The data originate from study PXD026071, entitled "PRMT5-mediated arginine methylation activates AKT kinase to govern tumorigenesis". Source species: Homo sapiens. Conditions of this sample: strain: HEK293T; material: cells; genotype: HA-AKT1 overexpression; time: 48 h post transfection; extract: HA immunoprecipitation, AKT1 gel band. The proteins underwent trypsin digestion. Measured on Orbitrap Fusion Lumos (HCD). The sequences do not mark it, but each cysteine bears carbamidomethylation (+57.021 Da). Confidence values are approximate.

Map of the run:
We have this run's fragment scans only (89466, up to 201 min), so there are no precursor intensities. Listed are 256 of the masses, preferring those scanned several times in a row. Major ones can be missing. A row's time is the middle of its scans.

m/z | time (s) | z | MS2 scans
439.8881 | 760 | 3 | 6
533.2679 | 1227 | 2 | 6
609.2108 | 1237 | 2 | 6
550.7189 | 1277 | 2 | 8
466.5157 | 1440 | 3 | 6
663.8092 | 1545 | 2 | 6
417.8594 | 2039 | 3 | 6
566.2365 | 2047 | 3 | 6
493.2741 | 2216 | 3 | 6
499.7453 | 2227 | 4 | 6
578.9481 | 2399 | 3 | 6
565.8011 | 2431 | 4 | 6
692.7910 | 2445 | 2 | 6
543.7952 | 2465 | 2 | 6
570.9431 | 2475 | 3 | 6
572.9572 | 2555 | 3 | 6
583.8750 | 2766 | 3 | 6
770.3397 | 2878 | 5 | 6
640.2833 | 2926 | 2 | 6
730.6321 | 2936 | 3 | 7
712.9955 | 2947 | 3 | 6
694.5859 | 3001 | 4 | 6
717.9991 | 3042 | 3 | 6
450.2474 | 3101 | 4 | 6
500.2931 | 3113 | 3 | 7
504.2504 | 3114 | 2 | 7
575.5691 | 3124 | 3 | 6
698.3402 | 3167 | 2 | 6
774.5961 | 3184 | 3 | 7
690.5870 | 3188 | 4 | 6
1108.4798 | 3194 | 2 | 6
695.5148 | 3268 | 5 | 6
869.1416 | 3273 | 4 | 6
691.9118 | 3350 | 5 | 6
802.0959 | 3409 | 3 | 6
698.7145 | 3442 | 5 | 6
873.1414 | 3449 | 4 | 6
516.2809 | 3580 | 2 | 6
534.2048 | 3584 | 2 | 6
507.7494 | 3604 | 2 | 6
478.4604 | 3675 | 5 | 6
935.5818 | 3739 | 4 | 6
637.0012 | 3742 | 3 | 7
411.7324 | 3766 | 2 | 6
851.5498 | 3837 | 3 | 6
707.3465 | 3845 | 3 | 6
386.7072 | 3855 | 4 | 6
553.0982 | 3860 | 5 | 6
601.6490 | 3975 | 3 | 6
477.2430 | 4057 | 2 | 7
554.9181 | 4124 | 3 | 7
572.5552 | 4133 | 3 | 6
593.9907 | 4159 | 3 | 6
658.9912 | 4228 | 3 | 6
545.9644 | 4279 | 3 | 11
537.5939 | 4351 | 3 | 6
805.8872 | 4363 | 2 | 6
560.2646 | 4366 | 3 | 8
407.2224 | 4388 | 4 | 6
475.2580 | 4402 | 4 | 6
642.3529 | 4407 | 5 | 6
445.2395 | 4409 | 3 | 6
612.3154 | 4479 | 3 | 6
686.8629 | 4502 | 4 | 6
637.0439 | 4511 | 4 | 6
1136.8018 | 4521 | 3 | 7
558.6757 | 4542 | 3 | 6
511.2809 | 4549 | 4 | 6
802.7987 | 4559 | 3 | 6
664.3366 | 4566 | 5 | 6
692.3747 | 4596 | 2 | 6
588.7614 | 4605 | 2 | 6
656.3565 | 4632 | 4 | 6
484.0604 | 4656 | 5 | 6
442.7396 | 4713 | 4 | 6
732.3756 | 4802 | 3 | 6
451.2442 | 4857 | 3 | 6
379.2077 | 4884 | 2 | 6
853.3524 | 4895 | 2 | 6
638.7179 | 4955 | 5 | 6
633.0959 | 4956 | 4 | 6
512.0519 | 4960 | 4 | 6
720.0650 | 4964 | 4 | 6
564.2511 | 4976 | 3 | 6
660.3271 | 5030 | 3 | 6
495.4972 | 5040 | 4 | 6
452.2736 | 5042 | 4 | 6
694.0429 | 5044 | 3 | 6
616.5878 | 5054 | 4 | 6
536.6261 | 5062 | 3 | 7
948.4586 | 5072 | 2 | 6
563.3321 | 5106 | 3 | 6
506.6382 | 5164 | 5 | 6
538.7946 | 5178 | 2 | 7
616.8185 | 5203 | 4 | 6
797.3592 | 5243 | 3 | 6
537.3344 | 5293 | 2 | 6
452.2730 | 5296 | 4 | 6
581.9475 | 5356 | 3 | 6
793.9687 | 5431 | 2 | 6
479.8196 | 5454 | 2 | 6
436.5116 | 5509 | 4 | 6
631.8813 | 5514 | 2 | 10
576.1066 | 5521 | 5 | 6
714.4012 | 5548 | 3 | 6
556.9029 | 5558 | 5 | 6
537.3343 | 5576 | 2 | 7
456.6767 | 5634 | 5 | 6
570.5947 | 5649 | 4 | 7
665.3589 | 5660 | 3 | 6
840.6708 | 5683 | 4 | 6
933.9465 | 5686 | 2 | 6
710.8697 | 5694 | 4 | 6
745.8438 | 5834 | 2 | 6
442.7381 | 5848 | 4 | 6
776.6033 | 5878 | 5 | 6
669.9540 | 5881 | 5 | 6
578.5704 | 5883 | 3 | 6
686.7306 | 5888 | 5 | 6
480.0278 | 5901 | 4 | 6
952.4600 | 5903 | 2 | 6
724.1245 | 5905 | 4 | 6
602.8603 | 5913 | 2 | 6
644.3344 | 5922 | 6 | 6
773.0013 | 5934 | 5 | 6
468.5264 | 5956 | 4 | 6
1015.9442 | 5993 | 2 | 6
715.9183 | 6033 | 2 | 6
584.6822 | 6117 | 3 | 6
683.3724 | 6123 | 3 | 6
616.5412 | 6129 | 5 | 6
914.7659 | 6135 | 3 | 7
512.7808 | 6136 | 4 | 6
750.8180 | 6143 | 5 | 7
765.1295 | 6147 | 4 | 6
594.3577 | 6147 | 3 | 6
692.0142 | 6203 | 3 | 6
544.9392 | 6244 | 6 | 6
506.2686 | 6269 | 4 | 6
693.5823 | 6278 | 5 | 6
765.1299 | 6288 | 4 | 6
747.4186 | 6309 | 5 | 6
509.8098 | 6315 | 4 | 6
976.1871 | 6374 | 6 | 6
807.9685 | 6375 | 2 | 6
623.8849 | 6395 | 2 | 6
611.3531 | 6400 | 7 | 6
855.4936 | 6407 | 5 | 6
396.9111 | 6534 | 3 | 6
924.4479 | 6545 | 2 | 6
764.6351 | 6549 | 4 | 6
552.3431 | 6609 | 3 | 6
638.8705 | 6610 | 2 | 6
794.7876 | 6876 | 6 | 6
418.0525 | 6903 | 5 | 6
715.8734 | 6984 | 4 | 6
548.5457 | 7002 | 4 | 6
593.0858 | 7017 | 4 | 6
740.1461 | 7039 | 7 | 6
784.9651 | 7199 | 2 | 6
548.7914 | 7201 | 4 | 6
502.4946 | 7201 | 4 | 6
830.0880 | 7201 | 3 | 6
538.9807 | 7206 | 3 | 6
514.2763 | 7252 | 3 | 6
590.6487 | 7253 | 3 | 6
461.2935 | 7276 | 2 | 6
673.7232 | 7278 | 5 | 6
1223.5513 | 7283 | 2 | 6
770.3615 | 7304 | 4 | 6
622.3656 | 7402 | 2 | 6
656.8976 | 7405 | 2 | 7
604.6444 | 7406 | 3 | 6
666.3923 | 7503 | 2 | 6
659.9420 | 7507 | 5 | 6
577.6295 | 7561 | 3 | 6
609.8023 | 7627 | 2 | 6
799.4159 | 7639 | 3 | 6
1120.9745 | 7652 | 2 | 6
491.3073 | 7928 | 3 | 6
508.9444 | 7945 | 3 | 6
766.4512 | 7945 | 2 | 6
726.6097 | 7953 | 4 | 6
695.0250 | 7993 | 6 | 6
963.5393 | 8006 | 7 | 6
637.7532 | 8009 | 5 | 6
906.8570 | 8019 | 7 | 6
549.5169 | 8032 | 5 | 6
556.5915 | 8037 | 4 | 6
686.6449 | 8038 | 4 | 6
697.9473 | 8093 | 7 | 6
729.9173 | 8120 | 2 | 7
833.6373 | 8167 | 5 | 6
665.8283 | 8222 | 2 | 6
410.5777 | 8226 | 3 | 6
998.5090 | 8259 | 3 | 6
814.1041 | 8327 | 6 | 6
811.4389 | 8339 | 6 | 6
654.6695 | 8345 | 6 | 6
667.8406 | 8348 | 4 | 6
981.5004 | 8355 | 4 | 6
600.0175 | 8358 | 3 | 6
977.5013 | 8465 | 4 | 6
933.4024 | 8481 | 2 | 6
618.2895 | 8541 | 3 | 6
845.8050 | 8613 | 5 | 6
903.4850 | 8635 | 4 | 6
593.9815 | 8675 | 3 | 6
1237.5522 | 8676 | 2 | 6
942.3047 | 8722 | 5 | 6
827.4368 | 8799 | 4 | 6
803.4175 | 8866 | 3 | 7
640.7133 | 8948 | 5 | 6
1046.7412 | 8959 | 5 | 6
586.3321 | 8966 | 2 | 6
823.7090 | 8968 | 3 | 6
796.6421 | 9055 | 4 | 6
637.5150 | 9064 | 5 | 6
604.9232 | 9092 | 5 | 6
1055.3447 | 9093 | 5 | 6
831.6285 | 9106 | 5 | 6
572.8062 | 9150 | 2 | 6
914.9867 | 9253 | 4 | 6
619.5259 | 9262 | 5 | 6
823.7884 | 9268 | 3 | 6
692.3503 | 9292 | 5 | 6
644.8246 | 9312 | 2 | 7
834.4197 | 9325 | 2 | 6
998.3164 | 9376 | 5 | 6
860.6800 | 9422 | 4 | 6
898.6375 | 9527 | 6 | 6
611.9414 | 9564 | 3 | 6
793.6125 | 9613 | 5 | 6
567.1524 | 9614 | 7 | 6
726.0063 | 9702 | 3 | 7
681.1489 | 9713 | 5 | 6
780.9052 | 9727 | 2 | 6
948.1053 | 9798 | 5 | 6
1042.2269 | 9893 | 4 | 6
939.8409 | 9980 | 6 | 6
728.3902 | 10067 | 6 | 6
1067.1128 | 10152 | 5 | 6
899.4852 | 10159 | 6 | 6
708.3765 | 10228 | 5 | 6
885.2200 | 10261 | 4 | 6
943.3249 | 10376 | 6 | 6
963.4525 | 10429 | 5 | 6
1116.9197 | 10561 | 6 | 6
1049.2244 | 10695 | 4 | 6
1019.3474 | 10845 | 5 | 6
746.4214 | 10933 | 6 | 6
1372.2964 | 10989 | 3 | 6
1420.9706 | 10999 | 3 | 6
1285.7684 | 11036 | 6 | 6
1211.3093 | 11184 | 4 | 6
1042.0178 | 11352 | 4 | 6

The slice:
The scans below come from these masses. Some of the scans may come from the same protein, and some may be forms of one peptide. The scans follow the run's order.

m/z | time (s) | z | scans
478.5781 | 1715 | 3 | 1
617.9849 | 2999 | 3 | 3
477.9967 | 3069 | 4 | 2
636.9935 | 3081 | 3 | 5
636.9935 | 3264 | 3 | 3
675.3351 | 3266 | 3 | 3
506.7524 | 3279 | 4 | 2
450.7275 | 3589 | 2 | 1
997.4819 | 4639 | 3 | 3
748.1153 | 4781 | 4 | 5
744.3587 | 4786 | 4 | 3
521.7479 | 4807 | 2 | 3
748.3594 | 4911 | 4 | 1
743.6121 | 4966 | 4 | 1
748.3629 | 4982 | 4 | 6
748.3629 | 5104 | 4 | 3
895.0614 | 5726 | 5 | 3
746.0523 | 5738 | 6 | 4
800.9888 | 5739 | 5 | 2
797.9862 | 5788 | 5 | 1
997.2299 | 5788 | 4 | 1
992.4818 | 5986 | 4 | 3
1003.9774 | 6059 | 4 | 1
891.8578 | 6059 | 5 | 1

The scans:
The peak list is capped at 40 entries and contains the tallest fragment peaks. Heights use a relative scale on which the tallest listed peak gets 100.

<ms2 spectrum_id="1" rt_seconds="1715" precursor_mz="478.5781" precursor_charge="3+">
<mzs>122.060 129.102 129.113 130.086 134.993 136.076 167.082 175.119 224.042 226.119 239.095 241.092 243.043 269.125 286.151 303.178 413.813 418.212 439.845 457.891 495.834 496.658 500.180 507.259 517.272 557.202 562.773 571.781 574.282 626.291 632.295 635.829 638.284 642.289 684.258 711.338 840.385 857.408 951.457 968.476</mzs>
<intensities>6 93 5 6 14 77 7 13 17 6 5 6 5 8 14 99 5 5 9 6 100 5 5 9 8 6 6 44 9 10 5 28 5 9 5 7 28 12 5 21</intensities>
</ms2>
Assignment: YKERPQDVDQR
Confidence: 99%
From: RAC-alpha serine/threonine-protein kinase (AKT1, P31749)
Peak identities: 303.18 -> y2; 136.08 -> immonium Y; 571.78 -> y9++; 840.39 -> y7-NH3; 635.83 -> y10++; 286.15 -> y2-NH3; 175.12 -> y1; 857.41 -> y7; 507.26 -> y8++; 517.27 -> y4; 226.12 -> int PQ; 562.77 -> y9-H2O++; 129.11 -> immonium R; 632.30 -> y5

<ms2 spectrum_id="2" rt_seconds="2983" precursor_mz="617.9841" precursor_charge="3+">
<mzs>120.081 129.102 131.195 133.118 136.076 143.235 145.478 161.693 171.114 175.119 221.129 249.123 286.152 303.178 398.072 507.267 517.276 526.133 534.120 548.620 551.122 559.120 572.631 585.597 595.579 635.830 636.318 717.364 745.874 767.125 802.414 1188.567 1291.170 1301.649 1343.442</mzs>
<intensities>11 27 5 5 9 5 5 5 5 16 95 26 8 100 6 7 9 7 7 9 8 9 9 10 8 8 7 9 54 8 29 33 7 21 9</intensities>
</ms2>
Compared with scan 1, this peptide measures about 418.22 Da heavier. Shared peaks include scan 1's y1, y2, y4, y8++ and y10++.
Assignment: TFIGYKERPQDVDQR
Confidence: 99%
From: RAC-alpha serine/threonine-protein kinase (AKT1, P31749)
Peak identities: 303.18 -> y2; 221.13 -> a2; 745.87 -> y12++; 802.41 -> y13++; 249.12 -> b2; 175.12 -> y1; 120.08 -> immonium F; 136.08 -> immonium Y; 517.28 -> y4; 717.36 -> y11++; 635.83 -> y10++; 286.15 -> y2-NH3; 507.27 -> y8++; 171.11 -> int IG

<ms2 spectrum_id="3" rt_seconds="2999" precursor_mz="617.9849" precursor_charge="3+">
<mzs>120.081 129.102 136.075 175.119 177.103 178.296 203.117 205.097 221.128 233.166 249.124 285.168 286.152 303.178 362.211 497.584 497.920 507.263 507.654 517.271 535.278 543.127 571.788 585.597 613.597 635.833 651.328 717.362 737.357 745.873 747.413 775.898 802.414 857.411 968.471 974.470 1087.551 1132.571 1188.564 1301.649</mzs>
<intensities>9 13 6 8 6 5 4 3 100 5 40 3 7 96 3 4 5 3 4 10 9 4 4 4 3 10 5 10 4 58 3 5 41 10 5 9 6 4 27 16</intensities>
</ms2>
Same precursor as scan 2 and at about the same time. The peaks in common include that scan's y1, y2, y4, y8++, y10++, y11++, y12++ and y13++.
Assignment: TFIGYKERPQDVDQR
Confidence: 99%
From: RAC-alpha serine/threonine-protein kinase (AKT1, P31749)
Peak identities: 221.13 -> a2; 303.18 -> y2; 745.87 -> y12++; 802.41 -> y13++; 249.12 -> b2; 517.27 -> y4; 857.41 -> y7; 635.83 -> y10++; 717.36 -> y11++; 535.28 -> y13+++; 120.08 -> immonium F; 175.12 -> y1; 286.15 -> y2-NH3; 136.08 -> immonium Y; 497.92 -> y12+++ iso1; 571.79 -> y9++; 737.36 -> y12-NH3++; 497.58 -> y12+++; 507.26 -> y8++; 285.17 -> y2-H2O; 362.21 -> b3

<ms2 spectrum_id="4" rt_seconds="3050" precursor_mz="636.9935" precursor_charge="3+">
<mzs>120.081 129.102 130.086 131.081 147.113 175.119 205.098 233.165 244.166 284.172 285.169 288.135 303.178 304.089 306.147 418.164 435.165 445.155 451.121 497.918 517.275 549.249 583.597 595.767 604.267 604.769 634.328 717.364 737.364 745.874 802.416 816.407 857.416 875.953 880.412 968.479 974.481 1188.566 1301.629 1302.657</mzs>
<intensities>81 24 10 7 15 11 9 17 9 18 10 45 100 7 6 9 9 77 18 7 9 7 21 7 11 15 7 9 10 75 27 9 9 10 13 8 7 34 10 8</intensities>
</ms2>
Against scan 3, the neutral mass is about 57.03 Da heavier. Recurring here: that scan's y1, y2, y4, y7, y11++, y12++ and y13++. Moved by the same mass: that scan's b2 to 306.15 (b3 here).
Assignment: GTFIGYKERPQDVDQR
Confidence: 99%
From: RAC-alpha serine/threonine-protein kinase (AKT1, P31749)
Peak identities: 303.18 -> y2; 120.08 -> immonium F; 745.87 -> y12++; 288.14 -> b3-H2O; 802.42 -> y13++; 175.12 -> y1; 875.95 -> y14++; 285.17 -> y2-H2O; 857.42 -> y7; 517.28 -> y4; 717.36 -> y11++; 131.08 -> a2; 306.15 -> b3

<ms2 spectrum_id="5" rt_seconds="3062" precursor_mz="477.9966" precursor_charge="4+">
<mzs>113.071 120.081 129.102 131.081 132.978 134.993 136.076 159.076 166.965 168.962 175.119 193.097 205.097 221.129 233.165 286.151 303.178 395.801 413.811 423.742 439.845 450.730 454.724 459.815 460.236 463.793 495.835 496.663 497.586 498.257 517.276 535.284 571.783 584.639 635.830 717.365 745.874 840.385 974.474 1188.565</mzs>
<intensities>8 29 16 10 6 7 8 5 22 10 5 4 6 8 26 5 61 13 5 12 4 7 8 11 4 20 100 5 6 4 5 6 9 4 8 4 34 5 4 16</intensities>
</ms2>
The same neutral mass as scan 4, in a different charge state and at about the same time. Recurring here: scan 4's y1, y2, y4, y11++ and y12++.
Assignment: GTFIGYKERPQDVDQR
Confidence: 99%
From: RAC-alpha serine/threonine-protein kinase (AKT1, P31749)
Peak identities: 303.18 -> y2; 745.87 -> y12++; 120.08 -> immonium F; 131.08 -> a2; 571.78 -> y9++; 635.83 -> y10++; 136.08 -> immonium Y; 497.59 -> y12+++; 535.28 -> y13+++; 175.12 -> y1; 286.15 -> y2-NH3; 159.08 -> b2; 517.28 -> y4; 840.39 -> y7-NH3; 498.26 -> y8-H2O++; 717.37 -> y11++

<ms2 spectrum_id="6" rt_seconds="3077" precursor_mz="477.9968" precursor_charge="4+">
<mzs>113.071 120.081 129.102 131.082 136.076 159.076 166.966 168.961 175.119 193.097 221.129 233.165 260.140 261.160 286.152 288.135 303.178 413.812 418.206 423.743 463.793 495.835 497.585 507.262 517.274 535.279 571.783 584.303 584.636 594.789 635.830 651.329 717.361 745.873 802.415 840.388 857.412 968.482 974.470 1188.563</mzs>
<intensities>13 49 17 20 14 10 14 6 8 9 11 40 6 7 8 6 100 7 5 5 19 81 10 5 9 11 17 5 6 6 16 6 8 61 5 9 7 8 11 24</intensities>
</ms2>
The same neutral mass as scan 4, in a different charge state and at about the same time. Recurring here: scan 4's y1, y2, y4, y7, y11++, y12++ and y13++.
Assignment: GTFIGYKERPQDVDQR
Confidence: 99%
From: RAC-alpha serine/threonine-protein kinase (AKT1, P31749)
Peak identities: 303.18 -> y2; 745.87 -> y12++; 120.08 -> immonium F; 233.17 -> int FI-CO; 131.08 -> a2; 571.78 -> y9++; 635.83 -> y10++; 136.08 -> immonium Y; 535.28 -> y13+++; 159.08 -> b2; 497.59 -> y12+++; 517.27 -> y4; 840.39 -> y7-NH3; 286.15 -> y2-NH3; 175.12 -> y1; 717.36 -> y11++; 261.16 -> int FI; 857.41 -> y7; 584.64 -> y14+++ iso1; 288.14 -> b3-H2O; 802.42 -> y13++; 584.30 -> y14+++; 507.26 -> y8++; 418.21 -> y3

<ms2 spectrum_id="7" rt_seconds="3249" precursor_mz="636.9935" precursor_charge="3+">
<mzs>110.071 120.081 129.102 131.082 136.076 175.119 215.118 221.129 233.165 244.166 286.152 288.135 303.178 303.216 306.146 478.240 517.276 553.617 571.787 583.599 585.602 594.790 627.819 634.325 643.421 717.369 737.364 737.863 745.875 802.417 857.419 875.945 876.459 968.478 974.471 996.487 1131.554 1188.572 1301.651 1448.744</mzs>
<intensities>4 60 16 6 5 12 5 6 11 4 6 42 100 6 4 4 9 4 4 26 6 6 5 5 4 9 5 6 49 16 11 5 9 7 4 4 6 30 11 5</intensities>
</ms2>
The same precursor as scan 4, but 3 min later. Recurring here: scan 4's y1, y2, y4, y7, y11++, y12++, y13++ and y14++.
Assignment: GTFIGYKERPQDVDQR
Confidence: 99%
From: RAC-alpha serine/threonine-protein kinase (AKT1, P31749)
Peak identities: 303.18 -> y2; 120.08 -> immonium F; 745.88 -> y12++; 288.14 -> b3-H2O; 802.42 -> y13++; 175.12 -> y1; 857.42 -> y7; 717.37 -> y11++; 517.28 -> y4; 131.08 -> a2; 286.15 -> y2-NH3; 737.86 -> b13-NH3++; 737.36 -> y12-NH3++; 136.08 -> immonium Y; 875.95 -> y14++; 996.49 -> y8-NH3; 306.15 -> b3; 571.79 -> y9++

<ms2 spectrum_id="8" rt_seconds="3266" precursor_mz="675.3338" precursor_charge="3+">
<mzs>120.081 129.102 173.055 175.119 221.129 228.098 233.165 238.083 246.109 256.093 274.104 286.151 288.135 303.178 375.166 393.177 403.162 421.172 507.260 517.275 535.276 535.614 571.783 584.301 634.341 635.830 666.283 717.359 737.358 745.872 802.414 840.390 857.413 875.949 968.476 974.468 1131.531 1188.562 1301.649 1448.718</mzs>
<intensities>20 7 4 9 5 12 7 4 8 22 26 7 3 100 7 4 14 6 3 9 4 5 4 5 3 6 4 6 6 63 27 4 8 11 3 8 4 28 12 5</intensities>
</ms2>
Relative to scan 4, the neutral mass is about 115.02 Da heavier. The peaks in common include scan 4's y1, y2, y4, y7, y11++, y12++, y13++ and y14++. Moved by the same mass: scan 4's b3 to 421.17 (b4 here).
Assignment: DGTFIGYKERPQDVDQR
Confidence: 99%
From: RAC-alpha serine/threonine-protein kinase (AKT1, P31749)
Peak identities: 303.18 -> y2; 745.87 -> y12++; 802.41 -> y13++; 274.10 -> b3; 256.09 -> b3-H2O; 120.08 -> immonium F; 403.16 -> b4-H2O; 875.95 -> y14++; 517.28 -> y4; 175.12 -> y1; 246.11 -> a3; 857.41 -> y7; 286.15 -> y2-NH3; 635.83 -> y10++; 717.36 -> y11++; 737.36 -> y12-NH3++; 421.17 -> b4; 584.30 -> y14+++; 393.18 -> a4; 173.06 -> b2; 840.39 -> y7-NH3; 571.78 -> y9++; 507.26 -> y8++

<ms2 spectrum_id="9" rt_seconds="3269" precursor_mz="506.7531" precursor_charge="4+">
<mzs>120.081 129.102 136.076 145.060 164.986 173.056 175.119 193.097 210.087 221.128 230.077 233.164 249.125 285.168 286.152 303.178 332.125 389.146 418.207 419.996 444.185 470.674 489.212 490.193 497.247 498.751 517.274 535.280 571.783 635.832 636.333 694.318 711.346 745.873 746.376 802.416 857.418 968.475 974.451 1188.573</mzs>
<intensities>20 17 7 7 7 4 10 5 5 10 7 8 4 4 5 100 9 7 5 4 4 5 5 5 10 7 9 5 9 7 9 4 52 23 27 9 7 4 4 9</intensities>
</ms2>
Same neutral mass as scan 8, at another charge and at about the same time. Shared peaks include scan 8's y1, y2, y4, y7, y9++, y10++, y12++ and y13++.
Assignment: DGTFIGYKERPQDVDQR
Confidence: 99%
From: RAC-alpha serine/threonine-protein kinase (AKT1, P31749)
Peak identities: 303.18 -> y2; 746.38 -> y12++ iso1; 745.87 -> y12++; 120.08 -> immonium F; 497.25 -> int RPQD; 175.12 -> y1; 221.13 -> int TF-CO; 636.33 -> y10++ iso1; 571.78 -> y9++; 802.42 -> y13++; 517.27 -> y4; 498.75 -> y8-NH3++; 635.83 -> y10++; 136.08 -> immonium Y; 145.06 -> a2; 857.42 -> y7; 418.21 -> y3; 535.28 -> y13+++; 286.15 -> y2-NH3; 285.17 -> y2-H2O; 249.13 -> int TF; 173.06 -> b2

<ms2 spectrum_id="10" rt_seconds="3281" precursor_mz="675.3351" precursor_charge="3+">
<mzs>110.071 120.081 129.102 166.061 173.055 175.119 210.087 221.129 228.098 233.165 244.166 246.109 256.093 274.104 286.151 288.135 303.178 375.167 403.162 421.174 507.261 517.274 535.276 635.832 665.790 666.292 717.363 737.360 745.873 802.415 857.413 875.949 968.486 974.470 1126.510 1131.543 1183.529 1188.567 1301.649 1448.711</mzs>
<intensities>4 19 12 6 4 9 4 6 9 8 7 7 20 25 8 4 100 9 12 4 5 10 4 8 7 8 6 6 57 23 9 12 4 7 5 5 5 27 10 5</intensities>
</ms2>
Same neutral mass as scan 9, at another charge and at about the same time. Shared peaks include that scan's b2, y1, y2, y4, y7, y10++, y12++ and y13++.
Assignment: DGTFIGYKERPQDVDQR
Confidence: 99%
From: RAC-alpha serine/threonine-protein kinase (AKT1, P31749)
Peak identities: 303.18 -> y2; 745.87 -> y12++; 274.10 -> b3; 802.42 -> y13++; 256.09 -> b3-H2O; 120.08 -> immonium F; 403.16 -> b4-H2O; 875.95 -> y14++; 517.27 -> y4; 857.41 -> y7; 175.12 -> y1; 286.15 -> y2-NH3; 635.83 -> y10++; 246.11 -> a3; 717.36 -> y11++; 737.36 -> y12-NH3++; 507.26 -> y8++; 421.17 -> b4; 173.06 -> b2

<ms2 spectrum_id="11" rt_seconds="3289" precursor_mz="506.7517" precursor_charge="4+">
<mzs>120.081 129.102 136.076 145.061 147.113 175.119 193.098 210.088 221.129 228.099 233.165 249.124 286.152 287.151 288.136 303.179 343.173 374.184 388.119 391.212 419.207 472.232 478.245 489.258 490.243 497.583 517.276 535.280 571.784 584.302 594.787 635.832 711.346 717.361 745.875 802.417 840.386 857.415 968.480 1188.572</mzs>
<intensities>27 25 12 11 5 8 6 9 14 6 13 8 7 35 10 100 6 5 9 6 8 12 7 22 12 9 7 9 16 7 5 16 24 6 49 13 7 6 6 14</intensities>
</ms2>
The same neutral mass as scan 8, at another charge and at about the same time. Recurring here: scan 8's y2, y4, y7, y9++, y10++, y11++, y12++ and y13++.
Assignment: DGTFIGYKERPQDVDQR
Confidence: 99%
From: RAC-alpha serine/threonine-protein kinase (AKT1, P31749)
Peak identities: 303.18 -> y2; 745.88 -> y12++; 120.08 -> immonium F; 571.78 -> y9++; 635.83 -> y10++; 221.13 -> int TF-CO; 802.42 -> y13++; 136.08 -> immonium Y; 145.06 -> a2; 535.28 -> y13+++; 497.58 -> y12+++; 175.12 -> y1; 249.12 -> int TF; 517.28 -> y4; 286.15 -> y2-NH3; 584.30 -> b10++; 840.39 -> y7-NH3; 717.36 -> y11++; 857.42 -> y7

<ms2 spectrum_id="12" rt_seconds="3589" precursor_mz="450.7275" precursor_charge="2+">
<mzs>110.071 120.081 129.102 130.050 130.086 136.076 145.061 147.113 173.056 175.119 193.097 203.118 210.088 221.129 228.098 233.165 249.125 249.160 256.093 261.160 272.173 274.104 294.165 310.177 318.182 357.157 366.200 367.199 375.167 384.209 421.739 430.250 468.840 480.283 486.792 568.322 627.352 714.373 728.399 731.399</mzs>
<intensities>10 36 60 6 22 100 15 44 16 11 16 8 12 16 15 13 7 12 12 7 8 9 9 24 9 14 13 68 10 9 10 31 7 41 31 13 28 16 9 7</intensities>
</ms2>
Assignment: DGTFIGYK
Confidence: 99%
From: RAC-alpha serine/threonine-protein kinase (AKT1, P31749)
Peak identities: 136.08 -> immonium Y; 367.20 -> y3; 129.10 -> y1-H2O; 147.11 -> y1; 480.28 -> y4; 120.08 -> immonium F; 627.35 -> y5; 310.18 -> y2; 130.09 -> y1-NH3; 221.13 -> int TF-CO; 173.06 -> b2; 145.06 -> a2; 233.17 -> int FI-CO; 256.09 -> b3-H2O; 318.18 -> int FIG; 384.21 -> y7-H2O++; 274.10 -> b3; 728.40 -> y6; 249.13 -> int TF; 261.16 -> int FI

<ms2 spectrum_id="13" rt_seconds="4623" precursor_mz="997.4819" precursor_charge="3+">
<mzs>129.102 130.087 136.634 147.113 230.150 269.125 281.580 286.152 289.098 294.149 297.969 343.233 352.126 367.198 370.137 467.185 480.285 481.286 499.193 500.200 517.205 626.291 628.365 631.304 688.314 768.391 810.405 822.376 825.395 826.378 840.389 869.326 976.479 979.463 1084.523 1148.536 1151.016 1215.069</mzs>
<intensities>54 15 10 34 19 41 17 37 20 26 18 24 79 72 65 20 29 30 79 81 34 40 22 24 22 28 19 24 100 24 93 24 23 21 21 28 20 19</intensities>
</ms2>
Assignment: ERPQDVDQREAPLN[Deamidated]NFSVAQCQLM[Oxidation]K
Confidence: 55%
Other contenders: ERPQDVDQ[Deamidated]REAPLNNFSVAQCQLM[Oxidation]K, 25%
From: RAC-alpha serine/threonine-protein kinase (AKT1, P31749)
Peak identities, assuming the first: 825.40 -> b14++; 840.39 -> b7; 129.10 -> y1-H2O; 269.13 -> b2-NH3; 626.29 -> b5; 286.15 -> b2; 147.11 -> y1; 294.15 -> y2; 822.38 -> b7-H2O; 343.23 -> y3-CH4SO; 1084.52 -> b19++; 230.15 -> y2-CH4SO; 130.09 -> y1-NH3

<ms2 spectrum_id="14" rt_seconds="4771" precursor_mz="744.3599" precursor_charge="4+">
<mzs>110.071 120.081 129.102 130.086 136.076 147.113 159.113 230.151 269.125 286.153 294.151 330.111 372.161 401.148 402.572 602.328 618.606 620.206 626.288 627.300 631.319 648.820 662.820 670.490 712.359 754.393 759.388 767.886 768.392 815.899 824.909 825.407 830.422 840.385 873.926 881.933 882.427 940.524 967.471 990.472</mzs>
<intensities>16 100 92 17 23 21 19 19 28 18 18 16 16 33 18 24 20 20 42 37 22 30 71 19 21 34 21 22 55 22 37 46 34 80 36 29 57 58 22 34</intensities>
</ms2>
Assignment: ERPQDVDQREAPLNN[Deamidated]FSVAQCQLMK
Confidence: 40%
Other contenders: ERPQDVDQREAPLN[Deamidated]NFSVAQCQLMK, 15%; ERPQDVDQREAPLNNFSVAQCQ[Deamidated]LMK, 10%; ERPQDVDQREAPLNNFSVAQ[Deamidated]CQLMK, 10%
From: RAC-alpha serine/threonine-protein kinase (AKT1, P31749), if the peptide is right
Peak identities, assuming the first: 120.08 -> immonium F; 129.10 -> y1-H2O; 840.39 -> b7; 662.82 -> b11++; 882.43 -> b15++; 825.41 -> b14++ iso1; 626.29 -> b5; 824.91 -> b14++; 627.30 -> b10++; 990.47 -> b17-H2O++; 269.13 -> b2-NH3; 815.90 -> b14-H2O++; 767.89 -> b13++; 147.11 -> y1; 712.36 -> y18+++; 286.15 -> b2; 130.09 -> y1-NH3

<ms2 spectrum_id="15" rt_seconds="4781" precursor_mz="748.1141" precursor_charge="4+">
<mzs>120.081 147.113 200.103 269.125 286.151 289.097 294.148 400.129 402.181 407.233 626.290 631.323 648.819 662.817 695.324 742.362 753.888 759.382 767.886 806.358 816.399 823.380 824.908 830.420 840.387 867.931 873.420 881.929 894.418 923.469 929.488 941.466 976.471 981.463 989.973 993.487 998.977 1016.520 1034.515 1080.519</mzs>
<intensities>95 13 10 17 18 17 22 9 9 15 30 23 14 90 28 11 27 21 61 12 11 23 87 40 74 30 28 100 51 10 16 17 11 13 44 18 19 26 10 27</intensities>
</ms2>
Assignment: ERPQDVDQREAPLNNFSVAQCQLM[Oxidation]K
Confidence: 99%
From: RAC-alpha serine/threonine-protein kinase (AKT1, P31749)
Peak identities: 881.93 -> b15++; 120.08 -> immonium F; 662.82 -> b11++; 824.91 -> b14++; 840.39 -> b7; 767.89 -> b13++; 894.42 -> y7; 989.97 -> b17-H2O++; 830.42 -> y7-CH4SO; 626.29 -> b5; 695.32 -> y5; 873.42 -> b15-NH3++; 1080.52 -> y9; 1016.52 -> y9-CH4SO; 823.38 -> y6; 631.32 -> y5-CH4SO; 294.15 -> y2; 759.38 -> y6-CH4SO; 998.98 -> b17++; 993.49 -> y8; 286.15 -> b2; 269.13 -> b2-NH3; 289.10 -> int QC; 929.49 -> y8-CH4SO; 407.23 -> y3; 147.11 -> y1; 806.36 -> y6-NH3; 816.40 -> b14-NH3++; 200.10 -> int AQ; 402.18 -> int CQL

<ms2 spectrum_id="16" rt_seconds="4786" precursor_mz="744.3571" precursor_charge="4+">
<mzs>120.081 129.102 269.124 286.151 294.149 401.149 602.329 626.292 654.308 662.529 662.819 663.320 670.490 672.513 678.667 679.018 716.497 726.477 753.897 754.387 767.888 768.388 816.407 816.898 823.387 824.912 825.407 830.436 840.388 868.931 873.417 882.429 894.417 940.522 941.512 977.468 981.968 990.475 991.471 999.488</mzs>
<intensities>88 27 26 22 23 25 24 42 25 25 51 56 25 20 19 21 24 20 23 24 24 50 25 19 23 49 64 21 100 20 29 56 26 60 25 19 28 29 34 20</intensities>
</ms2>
Assignment: ERPQDVDQREAPLN[Deamidated]NFSVAQCQLMK
Confidence: 15%
Other contenders: ERPQDVDQREAPLNN[Deamidated]FSVAQCQLMK, 15%
From: RAC-alpha serine/threonine-protein kinase (AKT1, P31749), if the peptide is right
Peak identities, assuming the first: 840.39 -> b7; 120.08 -> immonium F; 825.41 -> b14++; 882.43 -> b15++; 663.32 -> y11++; 662.82 -> b11++; 768.39 -> y13-H2O++; 626.29 -> b5; 873.42 -> b15-H2O++; 990.48 -> b17-H2O++; 129.10 -> y1-H2O; 269.12 -> b2-NH3; 816.41 -> b14-H2O++; 654.31 -> b11-NH3++; 767.89 -> b13++; 286.15 -> b2; 999.49 -> b17++; 816.90 -> b14-NH3++

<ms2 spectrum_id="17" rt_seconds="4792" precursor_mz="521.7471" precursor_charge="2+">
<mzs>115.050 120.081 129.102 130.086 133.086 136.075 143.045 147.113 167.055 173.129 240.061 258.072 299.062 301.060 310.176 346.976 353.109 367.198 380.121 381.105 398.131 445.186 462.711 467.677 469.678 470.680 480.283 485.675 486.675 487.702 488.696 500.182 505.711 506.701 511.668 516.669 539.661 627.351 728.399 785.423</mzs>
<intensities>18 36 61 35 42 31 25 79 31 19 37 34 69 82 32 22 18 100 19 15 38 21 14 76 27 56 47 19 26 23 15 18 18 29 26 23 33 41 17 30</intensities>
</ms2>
Relative to scan 12, the neutral mass is about 142.04 Da heavier. Shared peaks include scan 12's y1, y2, y3, y4, y5 and y6.
Assignment: [Formyl]-NDGTFIGYK
Confidence: 90%
From: RAC-alpha serine/threonine-protein kinase (AKT1, P31749)
Peak identities: 367.20 -> y3; 147.11 -> y1; 129.10 -> y1-H2O; 480.28 -> y4; 627.35 -> y5; 398.13 -> b4-H2O; 240.06 -> b2-H2O; 120.08 -> immonium F; 130.09 -> y1-NH3; 258.07 -> b2; 310.18 -> y2; 136.08 -> immonium Y; 785.42 -> y7; 143.05 -> b1; 115.05 -> a1; 728.40 -> y6

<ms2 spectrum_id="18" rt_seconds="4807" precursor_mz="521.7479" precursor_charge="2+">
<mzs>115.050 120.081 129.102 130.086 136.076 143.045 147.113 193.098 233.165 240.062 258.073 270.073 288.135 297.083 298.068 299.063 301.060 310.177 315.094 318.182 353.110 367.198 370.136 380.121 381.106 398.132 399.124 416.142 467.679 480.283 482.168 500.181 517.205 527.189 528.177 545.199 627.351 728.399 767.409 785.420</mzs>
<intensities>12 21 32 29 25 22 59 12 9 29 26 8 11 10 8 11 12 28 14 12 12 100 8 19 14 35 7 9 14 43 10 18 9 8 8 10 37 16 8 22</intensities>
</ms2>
The same precursor as scan 17 and at about the same time. Recurring here: scan 17's b2, y1, y2, y3, y4, y5, y6 and y7.
Assignment: [Formyl]-NDGTFIGYK
Confidence: 90%
From: RAC-alpha serine/threonine-protein kinase (AKT1, P31749)
Peak identities: 367.20 -> y3; 147.11 -> y1; 480.28 -> y4; 627.35 -> y5; 398.13 -> b4-H2O; 129.10 -> y1-H2O; 240.06 -> b2-H2O; 130.09 -> y1-NH3; 310.18 -> y2; 258.07 -> b2; 136.08 -> immonium Y; 785.42 -> y7; 143.05 -> b1; 120.08 -> immonium F; 728.40 -> y6; 315.09 -> b3; 115.05 -> a1; 318.18 -> int FIG; 545.20 -> b5-H2O; 297.08 -> b3-H2O; 416.14 -> b4; 767.41 -> y7-H2O; 298.07 -> b3-NH3

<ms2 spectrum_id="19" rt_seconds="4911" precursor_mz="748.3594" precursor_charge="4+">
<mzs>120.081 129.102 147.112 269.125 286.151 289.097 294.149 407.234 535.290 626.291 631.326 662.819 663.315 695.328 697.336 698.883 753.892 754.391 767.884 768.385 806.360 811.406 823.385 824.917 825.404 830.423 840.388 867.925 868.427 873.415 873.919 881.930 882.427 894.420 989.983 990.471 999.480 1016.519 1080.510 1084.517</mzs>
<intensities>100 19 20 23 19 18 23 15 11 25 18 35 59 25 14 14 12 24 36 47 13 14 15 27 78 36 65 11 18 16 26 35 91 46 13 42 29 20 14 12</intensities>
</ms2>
Relative to scan 15, the neutral mass is about 0.98 Da heavier. The peaks in common include that scan's b13++, y1, y2, y3, y5, y6, y7 and y9. Moved by the same mass, divided by the ion's charge: scan 15's b14++ to 825.40, b15++ to 882.43, b17++ to 999.48.
Assignment: ERPQDVDQREAPLN[Deamidated]NFSVAQCQLM[Oxidation]K
Confidence: 65%
Other contenders: ERPQDVDQREAPLNN[Deamidated]FSVAQCQLM[Oxidation]K, 20%; ERPQDVDQ[Deamidated]REAPLNNFSVAQCQLM[Oxidation]K, 10%
From: RAC-alpha serine/threonine-protein kinase (AKT1, P31749)
Peak identities, assuming the first: 120.08 -> immonium F; 882.43 -> b15++; 825.40 -> b14++; 840.39 -> b7; 768.39 -> b13++ iso1; 894.42 -> y7; 990.47 -> b17-H2O++; 830.42 -> y7-CH4SO; 767.88 -> b13++; 662.82 -> b11++; 999.48 -> b17++; 873.92 -> b15-NH3++; 626.29 -> b5; 695.33 -> y5; 294.15 -> y2; 269.13 -> b2-NH3; 1016.52 -> y9-CH4SO; 147.11 -> y1; 129.10 -> y1-H2O; 286.15 -> b2; 631.33 -> y5-CH4SO; 289.10 -> int QC; 873.42 -> b15-H2O++; 823.39 -> y6; 407.23 -> y3; 1080.51 -> y9; 806.36 -> y6-NH3; 1084.52 -> b19++; 535.29 -> y4

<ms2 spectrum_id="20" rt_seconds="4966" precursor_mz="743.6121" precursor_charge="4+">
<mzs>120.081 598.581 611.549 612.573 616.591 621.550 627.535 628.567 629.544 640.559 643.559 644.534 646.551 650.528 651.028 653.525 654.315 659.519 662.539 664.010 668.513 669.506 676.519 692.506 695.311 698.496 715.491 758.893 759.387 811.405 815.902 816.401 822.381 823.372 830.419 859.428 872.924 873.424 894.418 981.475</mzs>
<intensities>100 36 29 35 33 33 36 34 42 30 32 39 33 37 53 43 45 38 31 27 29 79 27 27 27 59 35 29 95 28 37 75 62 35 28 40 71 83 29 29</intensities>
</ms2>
Assignment: ERPQD[Dehydrated]VDQREAPLNNFSVAQCQLM[Oxidation]K
Confidence: 20%
Other contenders: ERPQDVD[Dehydrated]QREAPLNNFSVAQCQLM[Oxidation]K, 15%
From: RAC-alpha serine/threonine-protein kinase (AKT1, P31749), if the peptide is right
Peak identities, assuming the first: 120.08 -> immonium F; 759.39 -> y6-CH4SO; 873.42 -> b15++ iso1; 872.92 -> b15++; 822.38 -> b7; 815.90 -> b14++; 823.37 -> y6; 894.42 -> y7; 981.48 -> b17-NH3++; 758.89 -> b13++; 830.42 -> y7-CH4SO; 695.31 -> y5

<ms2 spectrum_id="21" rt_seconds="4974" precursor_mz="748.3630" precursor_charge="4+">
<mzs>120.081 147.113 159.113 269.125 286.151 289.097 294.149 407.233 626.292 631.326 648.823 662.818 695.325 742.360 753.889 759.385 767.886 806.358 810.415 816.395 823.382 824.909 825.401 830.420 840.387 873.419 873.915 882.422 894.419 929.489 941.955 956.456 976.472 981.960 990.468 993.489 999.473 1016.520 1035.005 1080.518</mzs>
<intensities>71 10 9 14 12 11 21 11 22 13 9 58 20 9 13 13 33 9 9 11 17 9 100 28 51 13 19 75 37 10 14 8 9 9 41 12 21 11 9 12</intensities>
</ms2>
Against scan 15, the neutral mass is about 1.00 Da heavier. Recurring here: that scan's y1, y2, y3, y5, y6, y7, y8 and y9. Shifted by that mass, divided by the ion's charge: that scan's b14++ to 825.40, b15++ to 882.42, b17++ to 999.47.
Assignment: ERPQDVDQREAPLN[Deamidated]NFSVAQCQLM[Oxidation]K
Confidence: 65%
Other contenders: ERPQDVDQREAPLNN[Deamidated]FSVAQCQLM[Oxidation]K, 30%
From: RAC-alpha serine/threonine-protein kinase (AKT1, P31749)
Peak identities, assuming the first: 825.40 -> b14++; 882.42 -> b15++; 120.08 -> immonium F; 662.82 -> b11++; 840.39 -> b7; 990.47 -> b17-H2O++; 894.42 -> y7; 767.89 -> b13++; 830.42 -> y7-CH4SO; 626.29 -> b5; 294.15 -> y2; 999.47 -> b17++; 695.33 -> y5; 873.92 -> b15-NH3++; 823.38 -> y6; 269.13 -> b2-NH3; 631.33 -> y5-CH4SO; 873.42 -> b15-H2O++; 759.39 -> y6-CH4SO; 1080.52 -> y9; 993.49 -> y8; 286.15 -> b2; 1016.52 -> y9-CH4SO; 816.40 -> b14-H2O++; 289.10 -> int QC; 407.23 -> y3; 147.11 -> y1; 929.49 -> y8-CH4SO; 806.36 -> y6-NH3

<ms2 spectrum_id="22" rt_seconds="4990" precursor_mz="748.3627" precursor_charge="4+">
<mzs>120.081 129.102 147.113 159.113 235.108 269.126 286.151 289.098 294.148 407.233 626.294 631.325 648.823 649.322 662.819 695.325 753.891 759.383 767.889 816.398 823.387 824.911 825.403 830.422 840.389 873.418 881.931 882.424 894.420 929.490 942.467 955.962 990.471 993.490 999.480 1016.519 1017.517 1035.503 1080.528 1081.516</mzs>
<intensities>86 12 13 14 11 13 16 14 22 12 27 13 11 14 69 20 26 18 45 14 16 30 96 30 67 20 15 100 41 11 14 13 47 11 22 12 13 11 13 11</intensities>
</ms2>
Compared with scan 15, the neutral mass is about 0.99 Da heavier. Recurring here: scan 15's y1, y2, y3, y5, y6, y7, y8 and y9. Shifted by that mass, divided by the ion's charge: that scan's b14++ to 825.40, b15++ to 882.42, b17++ to 999.48.
Assignment: ERPQDVDQREAPLN[Deamidated]NFSVAQCQLM[Oxidation]K
Confidence: 60%
Other contenders: ERPQDVDQREAPLNN[Deamidated]FSVAQCQLM[Oxidation]K, 35%
From: RAC-alpha serine/threonine-protein kinase (AKT1, P31749)
Peak identities, assuming the first: 882.42 -> b15++; 825.40 -> b14++; 120.08 -> immonium F; 662.82 -> b11++; 840.39 -> b7; 990.47 -> b17-H2O++; 767.89 -> b13++; 894.42 -> y7; 824.91 -> y14-H2O++; 830.42 -> y7-CH4SO; 626.29 -> b5; 294.15 -> y2; 999.48 -> b17++; 695.33 -> y5; 873.42 -> b15-H2O++; 759.38 -> b13-NH3++; 286.15 -> b2; 823.39 -> y6; 816.40 -> b14-H2O++; 289.10 -> int QC; 955.96 -> b16++; 631.33 -> y5-CH4SO; 1017.52 -> y9-CH4SO iso1; 269.13 -> b2-NH3; 147.11 -> y1; 1080.53 -> y9; 407.23 -> y3; 1016.52 -> y9-CH4SO; 129.10 -> y1-H2O; 993.49 -> y8; 235.11 -> int FS; 929.49 -> y8-CH4SO

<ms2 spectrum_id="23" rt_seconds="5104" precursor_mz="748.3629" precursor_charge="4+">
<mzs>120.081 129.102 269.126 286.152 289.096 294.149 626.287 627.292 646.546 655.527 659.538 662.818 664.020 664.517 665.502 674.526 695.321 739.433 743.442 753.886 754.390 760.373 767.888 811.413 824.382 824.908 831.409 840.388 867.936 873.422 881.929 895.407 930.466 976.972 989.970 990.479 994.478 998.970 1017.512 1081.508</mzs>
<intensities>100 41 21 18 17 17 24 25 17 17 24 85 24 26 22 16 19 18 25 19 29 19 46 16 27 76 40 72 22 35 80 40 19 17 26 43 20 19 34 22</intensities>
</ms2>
Relative to scan 15, the neutral mass is about 1.00 Da heavier. The peaks in common include scan 15's b7, b11++, b13++, b14++, b15++, b17++, y2 and y5. Shifted by that mass: scan 15's y7 to 895.41, y8 to 994.48, y9 to 1081.51.
Assignment: ERPQDVDQREAPLNNFSVAQ[Deamidated]CQLM[Oxidation]K
Confidence: 90%
From: RAC-alpha serine/threonine-protein kinase (AKT1, P31749)
Peak identities: 120.08 -> immonium F; 662.82 -> b11++; 881.93 -> b15++; 824.91 -> b14++; 840.39 -> b7; 767.89 -> b13++; 990.48 -> b17-NH3++; 129.10 -> y1-H2O; 895.41 -> y7; 831.41 -> y7-CH4SO; 873.42 -> b15-NH3++; 1017.51 -> y9-CH4SO; 989.97 -> b17-H2O++; 627.29 -> b10++; 626.29 -> b5; 1081.51 -> y9; 269.13 -> b2-NH3; 994.48 -> y8; 998.97 -> b17++; 695.32 -> y5; 760.37 -> y6-CH4SO; 286.15 -> b2; 294.15 -> y2; 289.10 -> int CQ

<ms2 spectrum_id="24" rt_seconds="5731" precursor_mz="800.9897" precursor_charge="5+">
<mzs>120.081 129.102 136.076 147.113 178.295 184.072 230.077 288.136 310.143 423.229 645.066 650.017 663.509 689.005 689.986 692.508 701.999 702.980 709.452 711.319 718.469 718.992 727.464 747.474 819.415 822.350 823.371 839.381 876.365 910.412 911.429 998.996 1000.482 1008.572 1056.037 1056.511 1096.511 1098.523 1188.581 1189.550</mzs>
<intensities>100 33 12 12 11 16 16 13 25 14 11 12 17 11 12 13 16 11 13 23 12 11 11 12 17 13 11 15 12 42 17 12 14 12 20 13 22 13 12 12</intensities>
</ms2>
Assignment: NDGTFIGYKERPQDVDQREAPLNNFSVAQCQLM[Dioxidation]K
Confidence: 40%
From: RAC-alpha serine/threonine-protein kinase (AKT1, P31749), if the peptide is right
Peak identities: 120.08 -> immonium F; 910.41 -> y7; 129.10 -> y1-H2O; 310.14 -> y2; 711.32 -> y5; 1096.51 -> y9; 230.08 -> b2; 839.38 -> y6; 423.23 -> y3; 822.35 -> y6-NH3; 147.11 -> y1; 136.08 -> immonium Y

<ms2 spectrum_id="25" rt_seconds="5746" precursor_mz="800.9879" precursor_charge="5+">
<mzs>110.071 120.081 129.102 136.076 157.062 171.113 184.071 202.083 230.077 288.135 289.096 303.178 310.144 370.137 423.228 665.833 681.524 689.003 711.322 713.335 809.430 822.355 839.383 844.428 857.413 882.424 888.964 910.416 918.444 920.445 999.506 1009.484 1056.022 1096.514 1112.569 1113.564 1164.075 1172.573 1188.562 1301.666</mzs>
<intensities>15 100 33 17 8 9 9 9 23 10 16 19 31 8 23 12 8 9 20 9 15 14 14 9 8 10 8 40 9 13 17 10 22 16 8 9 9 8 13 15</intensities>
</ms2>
Assignment: NDGTFIGYKERPQDVDQREAPLNNFSVAQCQLM[Dioxidation]K
Confidence: 40%
From: RAC-alpha serine/threonine-protein kinase (AKT1, P31749), if the peptide is right
Peak identities: 120.08 -> immonium F; 910.42 -> y7; 129.10 -> y1-H2O; 310.14 -> y2; 230.08 -> b2; 423.23 -> y3; 711.32 -> y5; 136.08 -> immonium Y; 289.10 -> int QC; 1096.51 -> y9; 822.36 -> y6-NH3; 839.38 -> y6; 1009.48 -> y8; 918.44 -> b16++; 171.11 -> int IG; 202.08 -> a2; 370.14 -> b4-H2O

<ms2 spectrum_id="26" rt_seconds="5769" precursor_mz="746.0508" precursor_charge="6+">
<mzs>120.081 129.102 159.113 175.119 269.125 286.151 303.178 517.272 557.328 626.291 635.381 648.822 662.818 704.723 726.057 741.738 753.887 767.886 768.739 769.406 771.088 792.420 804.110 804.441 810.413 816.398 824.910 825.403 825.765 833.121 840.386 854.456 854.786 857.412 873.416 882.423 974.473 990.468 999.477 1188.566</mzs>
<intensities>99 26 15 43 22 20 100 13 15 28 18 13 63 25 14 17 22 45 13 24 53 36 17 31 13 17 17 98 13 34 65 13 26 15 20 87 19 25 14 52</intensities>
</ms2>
Assignment: ERPQDVDQREAPLNN[Deamidated]FSVAQCQLM[Oxidation]KTERPRPNTFIIR
Confidence: 45%
Other contenders: ERPQDVDQREAPLN[Deamidated]NFSVAQCQLM[Oxidation]KTERPRPNTFIIR, 25%; ERPQDVDQREAPLNNFSVAQCQLM[Oxidation]KTERPRPNTFIIR selected as M+1, 15%
From: RAC-alpha serine/threonine-protein kinase (AKT1, P31749)
Peak identities, assuming the first: 120.08 -> immonium F; 882.42 -> b15++; 840.39 -> b7; 662.82 -> b11++; 767.89 -> b13++; 175.12 -> y1; 792.42 -> y19+++; 626.29 -> b5; 854.79 -> y21+++ iso1; 990.47 -> b17-H2O++; 269.13 -> b2-NH3; 873.42 -> b15-H2O++; 286.15 -> b2; 635.38 -> y10++; 824.91 -> b14++; 816.40 -> b14-NH3++; 557.33 -> y9++; 726.06 -> y17+++; 999.48 -> b17++; 854.46 -> y21+++; 768.74 -> y18+++

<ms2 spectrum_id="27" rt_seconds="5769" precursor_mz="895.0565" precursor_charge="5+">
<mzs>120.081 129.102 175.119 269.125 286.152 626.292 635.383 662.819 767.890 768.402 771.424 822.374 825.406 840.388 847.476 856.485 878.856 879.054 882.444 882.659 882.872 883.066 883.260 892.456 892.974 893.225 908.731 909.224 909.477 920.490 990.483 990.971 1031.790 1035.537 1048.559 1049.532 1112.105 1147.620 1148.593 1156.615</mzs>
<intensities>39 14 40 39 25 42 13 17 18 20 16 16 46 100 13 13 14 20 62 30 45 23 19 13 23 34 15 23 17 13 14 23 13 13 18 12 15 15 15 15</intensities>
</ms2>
Assignment: ERPQDVDQREAPLN[Deamidated]NFSVAQCQLM[Oxidation]KTERPRPNTFIIR
Confidence: 35%
Other contenders: ERPQDVDQREAPLNN[Deamidated]FSVAQCQLM[Oxidation]KTERPRPNTFIIR, 5%
From: RAC-alpha serine/threonine-protein kinase (AKT1, P31749), if the peptide is right
Peak identities, assuming the first: 840.39 -> b7; 825.41 -> b14++; 626.29 -> b5; 175.12 -> y1; 120.08 -> immonium F; 269.13 -> b2-NH3; 286.15 -> b2; 767.89 -> b13++; 662.82 -> b11++; 822.37 -> b7-H2O; 635.38 -> y10++

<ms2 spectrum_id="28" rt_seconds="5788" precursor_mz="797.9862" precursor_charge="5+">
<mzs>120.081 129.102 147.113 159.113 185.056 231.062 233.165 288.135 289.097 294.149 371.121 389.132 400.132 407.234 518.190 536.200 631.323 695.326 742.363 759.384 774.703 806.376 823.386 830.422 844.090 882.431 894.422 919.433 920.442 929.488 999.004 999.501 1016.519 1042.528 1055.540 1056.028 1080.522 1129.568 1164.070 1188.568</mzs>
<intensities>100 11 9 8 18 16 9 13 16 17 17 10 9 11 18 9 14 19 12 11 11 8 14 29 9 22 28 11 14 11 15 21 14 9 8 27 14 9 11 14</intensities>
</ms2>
Against scan 15, the neutral mass is about 996.47 Da heavier. Shared peaks include that scan's y1, y2, y3, y5, y6, y7 and y9.
Assignment: N[Deamidated]DGTFIGYKERPQDVDQREAPLNNFSVAQCQLM[Oxidation]K
Confidence: 90%
From: RAC-alpha serine/threonine-protein kinase (AKT1, P31749)
Peak identities: 120.08 -> immonium F; 830.42 -> y7-CH4SO; 894.42 -> y7; 882.43 -> b23+++; 695.33 -> y5; 518.19 -> b5-H2O; 294.15 -> y2; 371.12 -> b4-H2O; 231.06 -> b2; 289.10 -> int QC; 1016.52 -> y9-CH4SO; 823.39 -> y6; 1080.52 -> y9; 631.32 -> y5-CH4SO; 920.44 -> b24+++; 129.10 -> y1-H2O; 929.49 -> y8-CH4SO; 407.23 -> y3; 759.38 -> y6-CH4SO; 389.13 -> b4; 536.20 -> b5; 147.11 -> y1

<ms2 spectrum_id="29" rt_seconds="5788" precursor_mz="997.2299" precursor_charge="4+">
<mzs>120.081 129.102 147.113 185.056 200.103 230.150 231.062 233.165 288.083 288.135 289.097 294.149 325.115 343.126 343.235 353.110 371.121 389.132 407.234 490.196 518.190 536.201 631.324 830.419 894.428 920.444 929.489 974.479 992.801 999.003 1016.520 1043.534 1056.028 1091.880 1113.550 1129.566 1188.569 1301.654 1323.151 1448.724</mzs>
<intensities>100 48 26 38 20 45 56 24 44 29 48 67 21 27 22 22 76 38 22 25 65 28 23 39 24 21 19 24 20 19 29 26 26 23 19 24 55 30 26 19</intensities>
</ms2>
The same neutral mass as scan 28, at another charge and at about the same time. Shared peaks include scan 28's b2, b4, b5, b24+++, y1, y2, y3 and y7.
Assignment: N[Deamidated]DGTFIGYKERPQDVDQREAPLNNFSVAQCQLM[Oxidation]K
Confidence: 90%
From: RAC-alpha serine/threonine-protein kinase (AKT1, P31749)
Peak identities: 120.08 -> immonium F; 371.12 -> b4-H2O; 294.15 -> y2; 518.19 -> b5-H2O; 231.06 -> b2; 129.10 -> y1-H2O; 289.10 -> int QC; 230.15 -> y2-CH4SO; 288.08 -> b3; 830.42 -> y7-CH4SO; 389.13 -> b4; 1016.52 -> y9-CH4SO; 536.20 -> b5; 147.11 -> y1; 894.43 -> y7; 631.32 -> y5-CH4SO; 343.24 -> y3-CH4SO; 407.23 -> y3; 920.44 -> b24+++; 200.10 -> int AQ; 929.49 -> y8-CH4SO

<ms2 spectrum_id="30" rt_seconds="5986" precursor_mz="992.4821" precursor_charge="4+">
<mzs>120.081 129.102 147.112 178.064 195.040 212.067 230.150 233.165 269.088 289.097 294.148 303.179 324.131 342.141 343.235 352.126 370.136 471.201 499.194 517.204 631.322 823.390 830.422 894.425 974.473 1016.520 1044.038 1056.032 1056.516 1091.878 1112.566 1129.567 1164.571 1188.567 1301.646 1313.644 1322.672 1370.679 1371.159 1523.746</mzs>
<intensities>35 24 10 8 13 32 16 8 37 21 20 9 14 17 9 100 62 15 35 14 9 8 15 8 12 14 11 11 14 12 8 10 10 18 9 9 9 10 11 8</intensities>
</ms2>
Assignment: ND[Dehydrated]GTFIGYKERPQDVDQREAPLNNFSVAQCQLM[Oxidation]K
Confidence: 40%
From: RAC-alpha serine/threonine-protein kinase (AKT1, P31749), if the peptide is right
Peak identities: 352.13 -> b4-H2O; 370.14 -> b4; 269.09 -> b3; 120.08 -> immonium F; 499.19 -> b5-H2O; 212.07 -> b2; 129.10 -> y1-H2O; 289.10 -> int QC; 294.15 -> y2; 342.14 -> a4; 230.15 -> y2-CH4SO; 830.42 -> y7-CH4SO; 1016.52 -> y9-CH4SO; 517.20 -> b5; 195.04 -> b2-NH3; 147.11 -> y1; 1370.68 -> b24++; 631.32 -> y5-CH4SO; 1313.64 -> b23++; 343.24 -> y3-CH4SO; 823.39 -> y6; 894.43 -> y7

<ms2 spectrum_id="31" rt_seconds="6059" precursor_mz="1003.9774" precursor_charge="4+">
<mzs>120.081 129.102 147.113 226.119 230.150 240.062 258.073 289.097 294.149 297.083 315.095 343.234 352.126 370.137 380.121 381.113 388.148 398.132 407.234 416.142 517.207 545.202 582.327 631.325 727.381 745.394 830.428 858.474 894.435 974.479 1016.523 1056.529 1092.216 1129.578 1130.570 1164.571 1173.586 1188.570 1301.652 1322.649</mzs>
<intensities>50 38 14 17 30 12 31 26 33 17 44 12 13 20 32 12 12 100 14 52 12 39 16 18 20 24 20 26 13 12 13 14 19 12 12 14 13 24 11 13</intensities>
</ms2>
Assignment: [Formyl]-NDGTFIGYKERPQDVDQREAPLNNFSVAQCQLM[Oxidation]K
Confidence: 40%
From: RAC-alpha serine/threonine-protein kinase (AKT1, P31749), if the peptide is right
Peak identities: 398.13 -> b4-H2O; 416.14 -> b4; 120.08 -> immonium F; 315.10 -> b3; 545.20 -> b5-H2O; 129.10 -> y1-H2O; 294.15 -> y2; 258.07 -> b2; 230.15 -> y2-CH4SO; 289.10 -> int QC; 631.33 -> y5-CH4SO; 226.12 -> int PQ; 297.08 -> b3-H2O; 147.11 -> y1; 407.23 -> y3; 1016.52 -> y9-CH4SO; 343.23 -> y3-CH4SO; 240.06 -> b2-H2O; 388.15 -> a4

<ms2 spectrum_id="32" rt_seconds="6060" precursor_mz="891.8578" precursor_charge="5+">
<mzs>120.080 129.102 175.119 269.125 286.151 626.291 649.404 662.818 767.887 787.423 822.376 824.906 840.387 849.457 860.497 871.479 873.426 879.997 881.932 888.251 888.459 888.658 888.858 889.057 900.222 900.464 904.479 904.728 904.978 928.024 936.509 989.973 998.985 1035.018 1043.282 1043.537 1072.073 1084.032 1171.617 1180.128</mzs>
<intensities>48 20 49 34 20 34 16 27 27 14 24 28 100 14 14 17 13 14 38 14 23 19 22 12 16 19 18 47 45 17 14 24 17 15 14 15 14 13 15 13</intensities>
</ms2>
Assignment: ERPQDVDQREAPLNNFSVAQCQLMKTERPRPNTFIIR selected as M+1
Confidence: 65%
Other contenders: ERPQDVDQREAPLNNFSVAQ[Deamidated]CQLMKTERPRPNTFIIR, 5%; ERPQDVDQREAPLNNFSVAQCQ[Deamidated]LMKTERPRPNTFIIR, 5%; ERPQDVDQREAPLNN[Deamidated]FSVAQCQLMKTERPRPNTFIIR, 5%
From: RAC-alpha serine/threonine-protein kinase (AKT1, P31749)
Peak identities, assuming the first: 840.39 -> b7; 175.12 -> y1; 120.08 -> immonium F; 881.93 -> b15++; 626.29 -> b5; 269.13 -> b2-NH3; 824.91 -> b14++; 767.89 -> b13++; 662.82 -> b11++; 822.38 -> b7-H2O; 989.97 -> b17-H2O++; 888.46 -> precursor-NH3^5 iso1; 888.86 -> precursor-NH3^5 iso3; 286.15 -> b2; 888.66 -> precursor-NH3^5 iso2; 928.02 -> y15-NH3++; 871.48 -> y14-NH3++; 998.99 -> b17++; 649.40 -> y5; 1171.62 -> y19-NH3++; 880.00 -> y14++; 888.25 -> precursor-NH3^5; 860.50 -> y7; 1072.07 -> y17-NH3++; 1180.13 -> y19++; 1084.03 -> b19++; 873.43 -> b15-NH3++

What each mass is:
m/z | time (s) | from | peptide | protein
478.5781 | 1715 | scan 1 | YKERPQDVDQR | AKT1
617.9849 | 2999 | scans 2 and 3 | TFIGYKERPQDVDQR | AKT1
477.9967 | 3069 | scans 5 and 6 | GTFIGYKERPQDVDQR | AKT1
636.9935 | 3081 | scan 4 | GTFIGYKERPQDVDQR | AKT1
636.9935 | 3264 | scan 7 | GTFIGYKERPQDVDQR | AKT1
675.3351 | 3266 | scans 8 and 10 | DGTFIGYKERPQDVDQR | AKT1
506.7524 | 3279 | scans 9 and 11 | DGTFIGYKERPQDVDQR | AKT1
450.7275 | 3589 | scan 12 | DGTFIGYK | AKT1
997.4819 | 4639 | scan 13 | ERPQDVDQREAPLN[Deamidated]NFSVAQCQLM[Oxidation]K (site uncertain) | AKT1
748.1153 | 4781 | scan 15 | ERPQDVDQREAPLNNFSVAQCQLM[Oxidation]K | AKT1
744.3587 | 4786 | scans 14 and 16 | ERPQDVDQREAPLNN[Deamidated]FSVAQCQLMK (only a guess) | AKT1, if the peptide is right
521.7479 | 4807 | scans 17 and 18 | [Formyl]-NDGTFIGYK | AKT1
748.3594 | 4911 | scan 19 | ERPQDVDQREAPLN[Deamidated]NFSVAQCQLM[Oxidation]K (site uncertain) | AKT1
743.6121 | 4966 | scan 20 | ERPQD[Dehydrated]VDQREAPLNNFSVAQCQLM[Oxidation]K (only a guess) | AKT1, if the peptide is right
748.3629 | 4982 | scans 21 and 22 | ERPQDVDQREAPLN[Deamidated]NFSVAQCQLM[Oxidation]K (site uncertain) | AKT1
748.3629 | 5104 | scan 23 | ERPQDVDQREAPLNNFSVAQ[Deamidated]CQLM[Oxidation]K | AKT1
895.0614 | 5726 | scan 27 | ERPQDVDQREAPLN[Deamidated]NFSVAQCQLM[Oxidation]KTERPRPNTFIIR (only a guess) | AKT1, if the peptide is right
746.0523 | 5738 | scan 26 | ERPQDVDQREAPLNN[Deamidated]FSVAQCQLM[Oxidation]KTERPRPNTFIIR (modification uncertain) | AKT1
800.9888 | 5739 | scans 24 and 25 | NDGTFIGYKERPQDVDQREAPLNNFSVAQCQLM[Dioxidation]K (only a guess) | AKT1, if the peptide is right
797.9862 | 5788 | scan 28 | N[Deamidated]DGTFIGYKERPQDVDQREAPLNNFSVAQCQLM[Oxidation]K | AKT1
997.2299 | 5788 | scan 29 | N[Deamidated]DGTFIGYKERPQDVDQREAPLNNFSVAQCQLM[Oxidation]K | AKT1
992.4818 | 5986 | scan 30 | ND[Dehydrated]GTFIGYKERPQDVDQREAPLNNFSVAQCQLM[Oxidation]K (only a guess) | AKT1, if the peptide is right
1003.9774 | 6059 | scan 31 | [Formyl]-NDGTFIGYKERPQDVDQREAPLNNFSVAQCQLM[Oxidation]K (only a guess) | AKT1, if the peptide is right
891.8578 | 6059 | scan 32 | ERPQDVDQREAPLNNFSVAQCQLMKTERPRPNTFIIR selected as M+1 (uncertain) | AKT1

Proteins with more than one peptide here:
- Scans 1, 2, 3, 4, 5, 6, 7, 8, 9, 10, 11, 12, 13, 15, 17, 18, 19, 21, 22, 23, 26, 28, 29 and 32: 9 peptides of RAC-alpha serine/threonine-protein kinase (AKT1, P31749). These scans cover residues 31-76 of its 480 residues. Scans 14, 16, 20, 24, 25, 27, 30 and 31 may belong here too.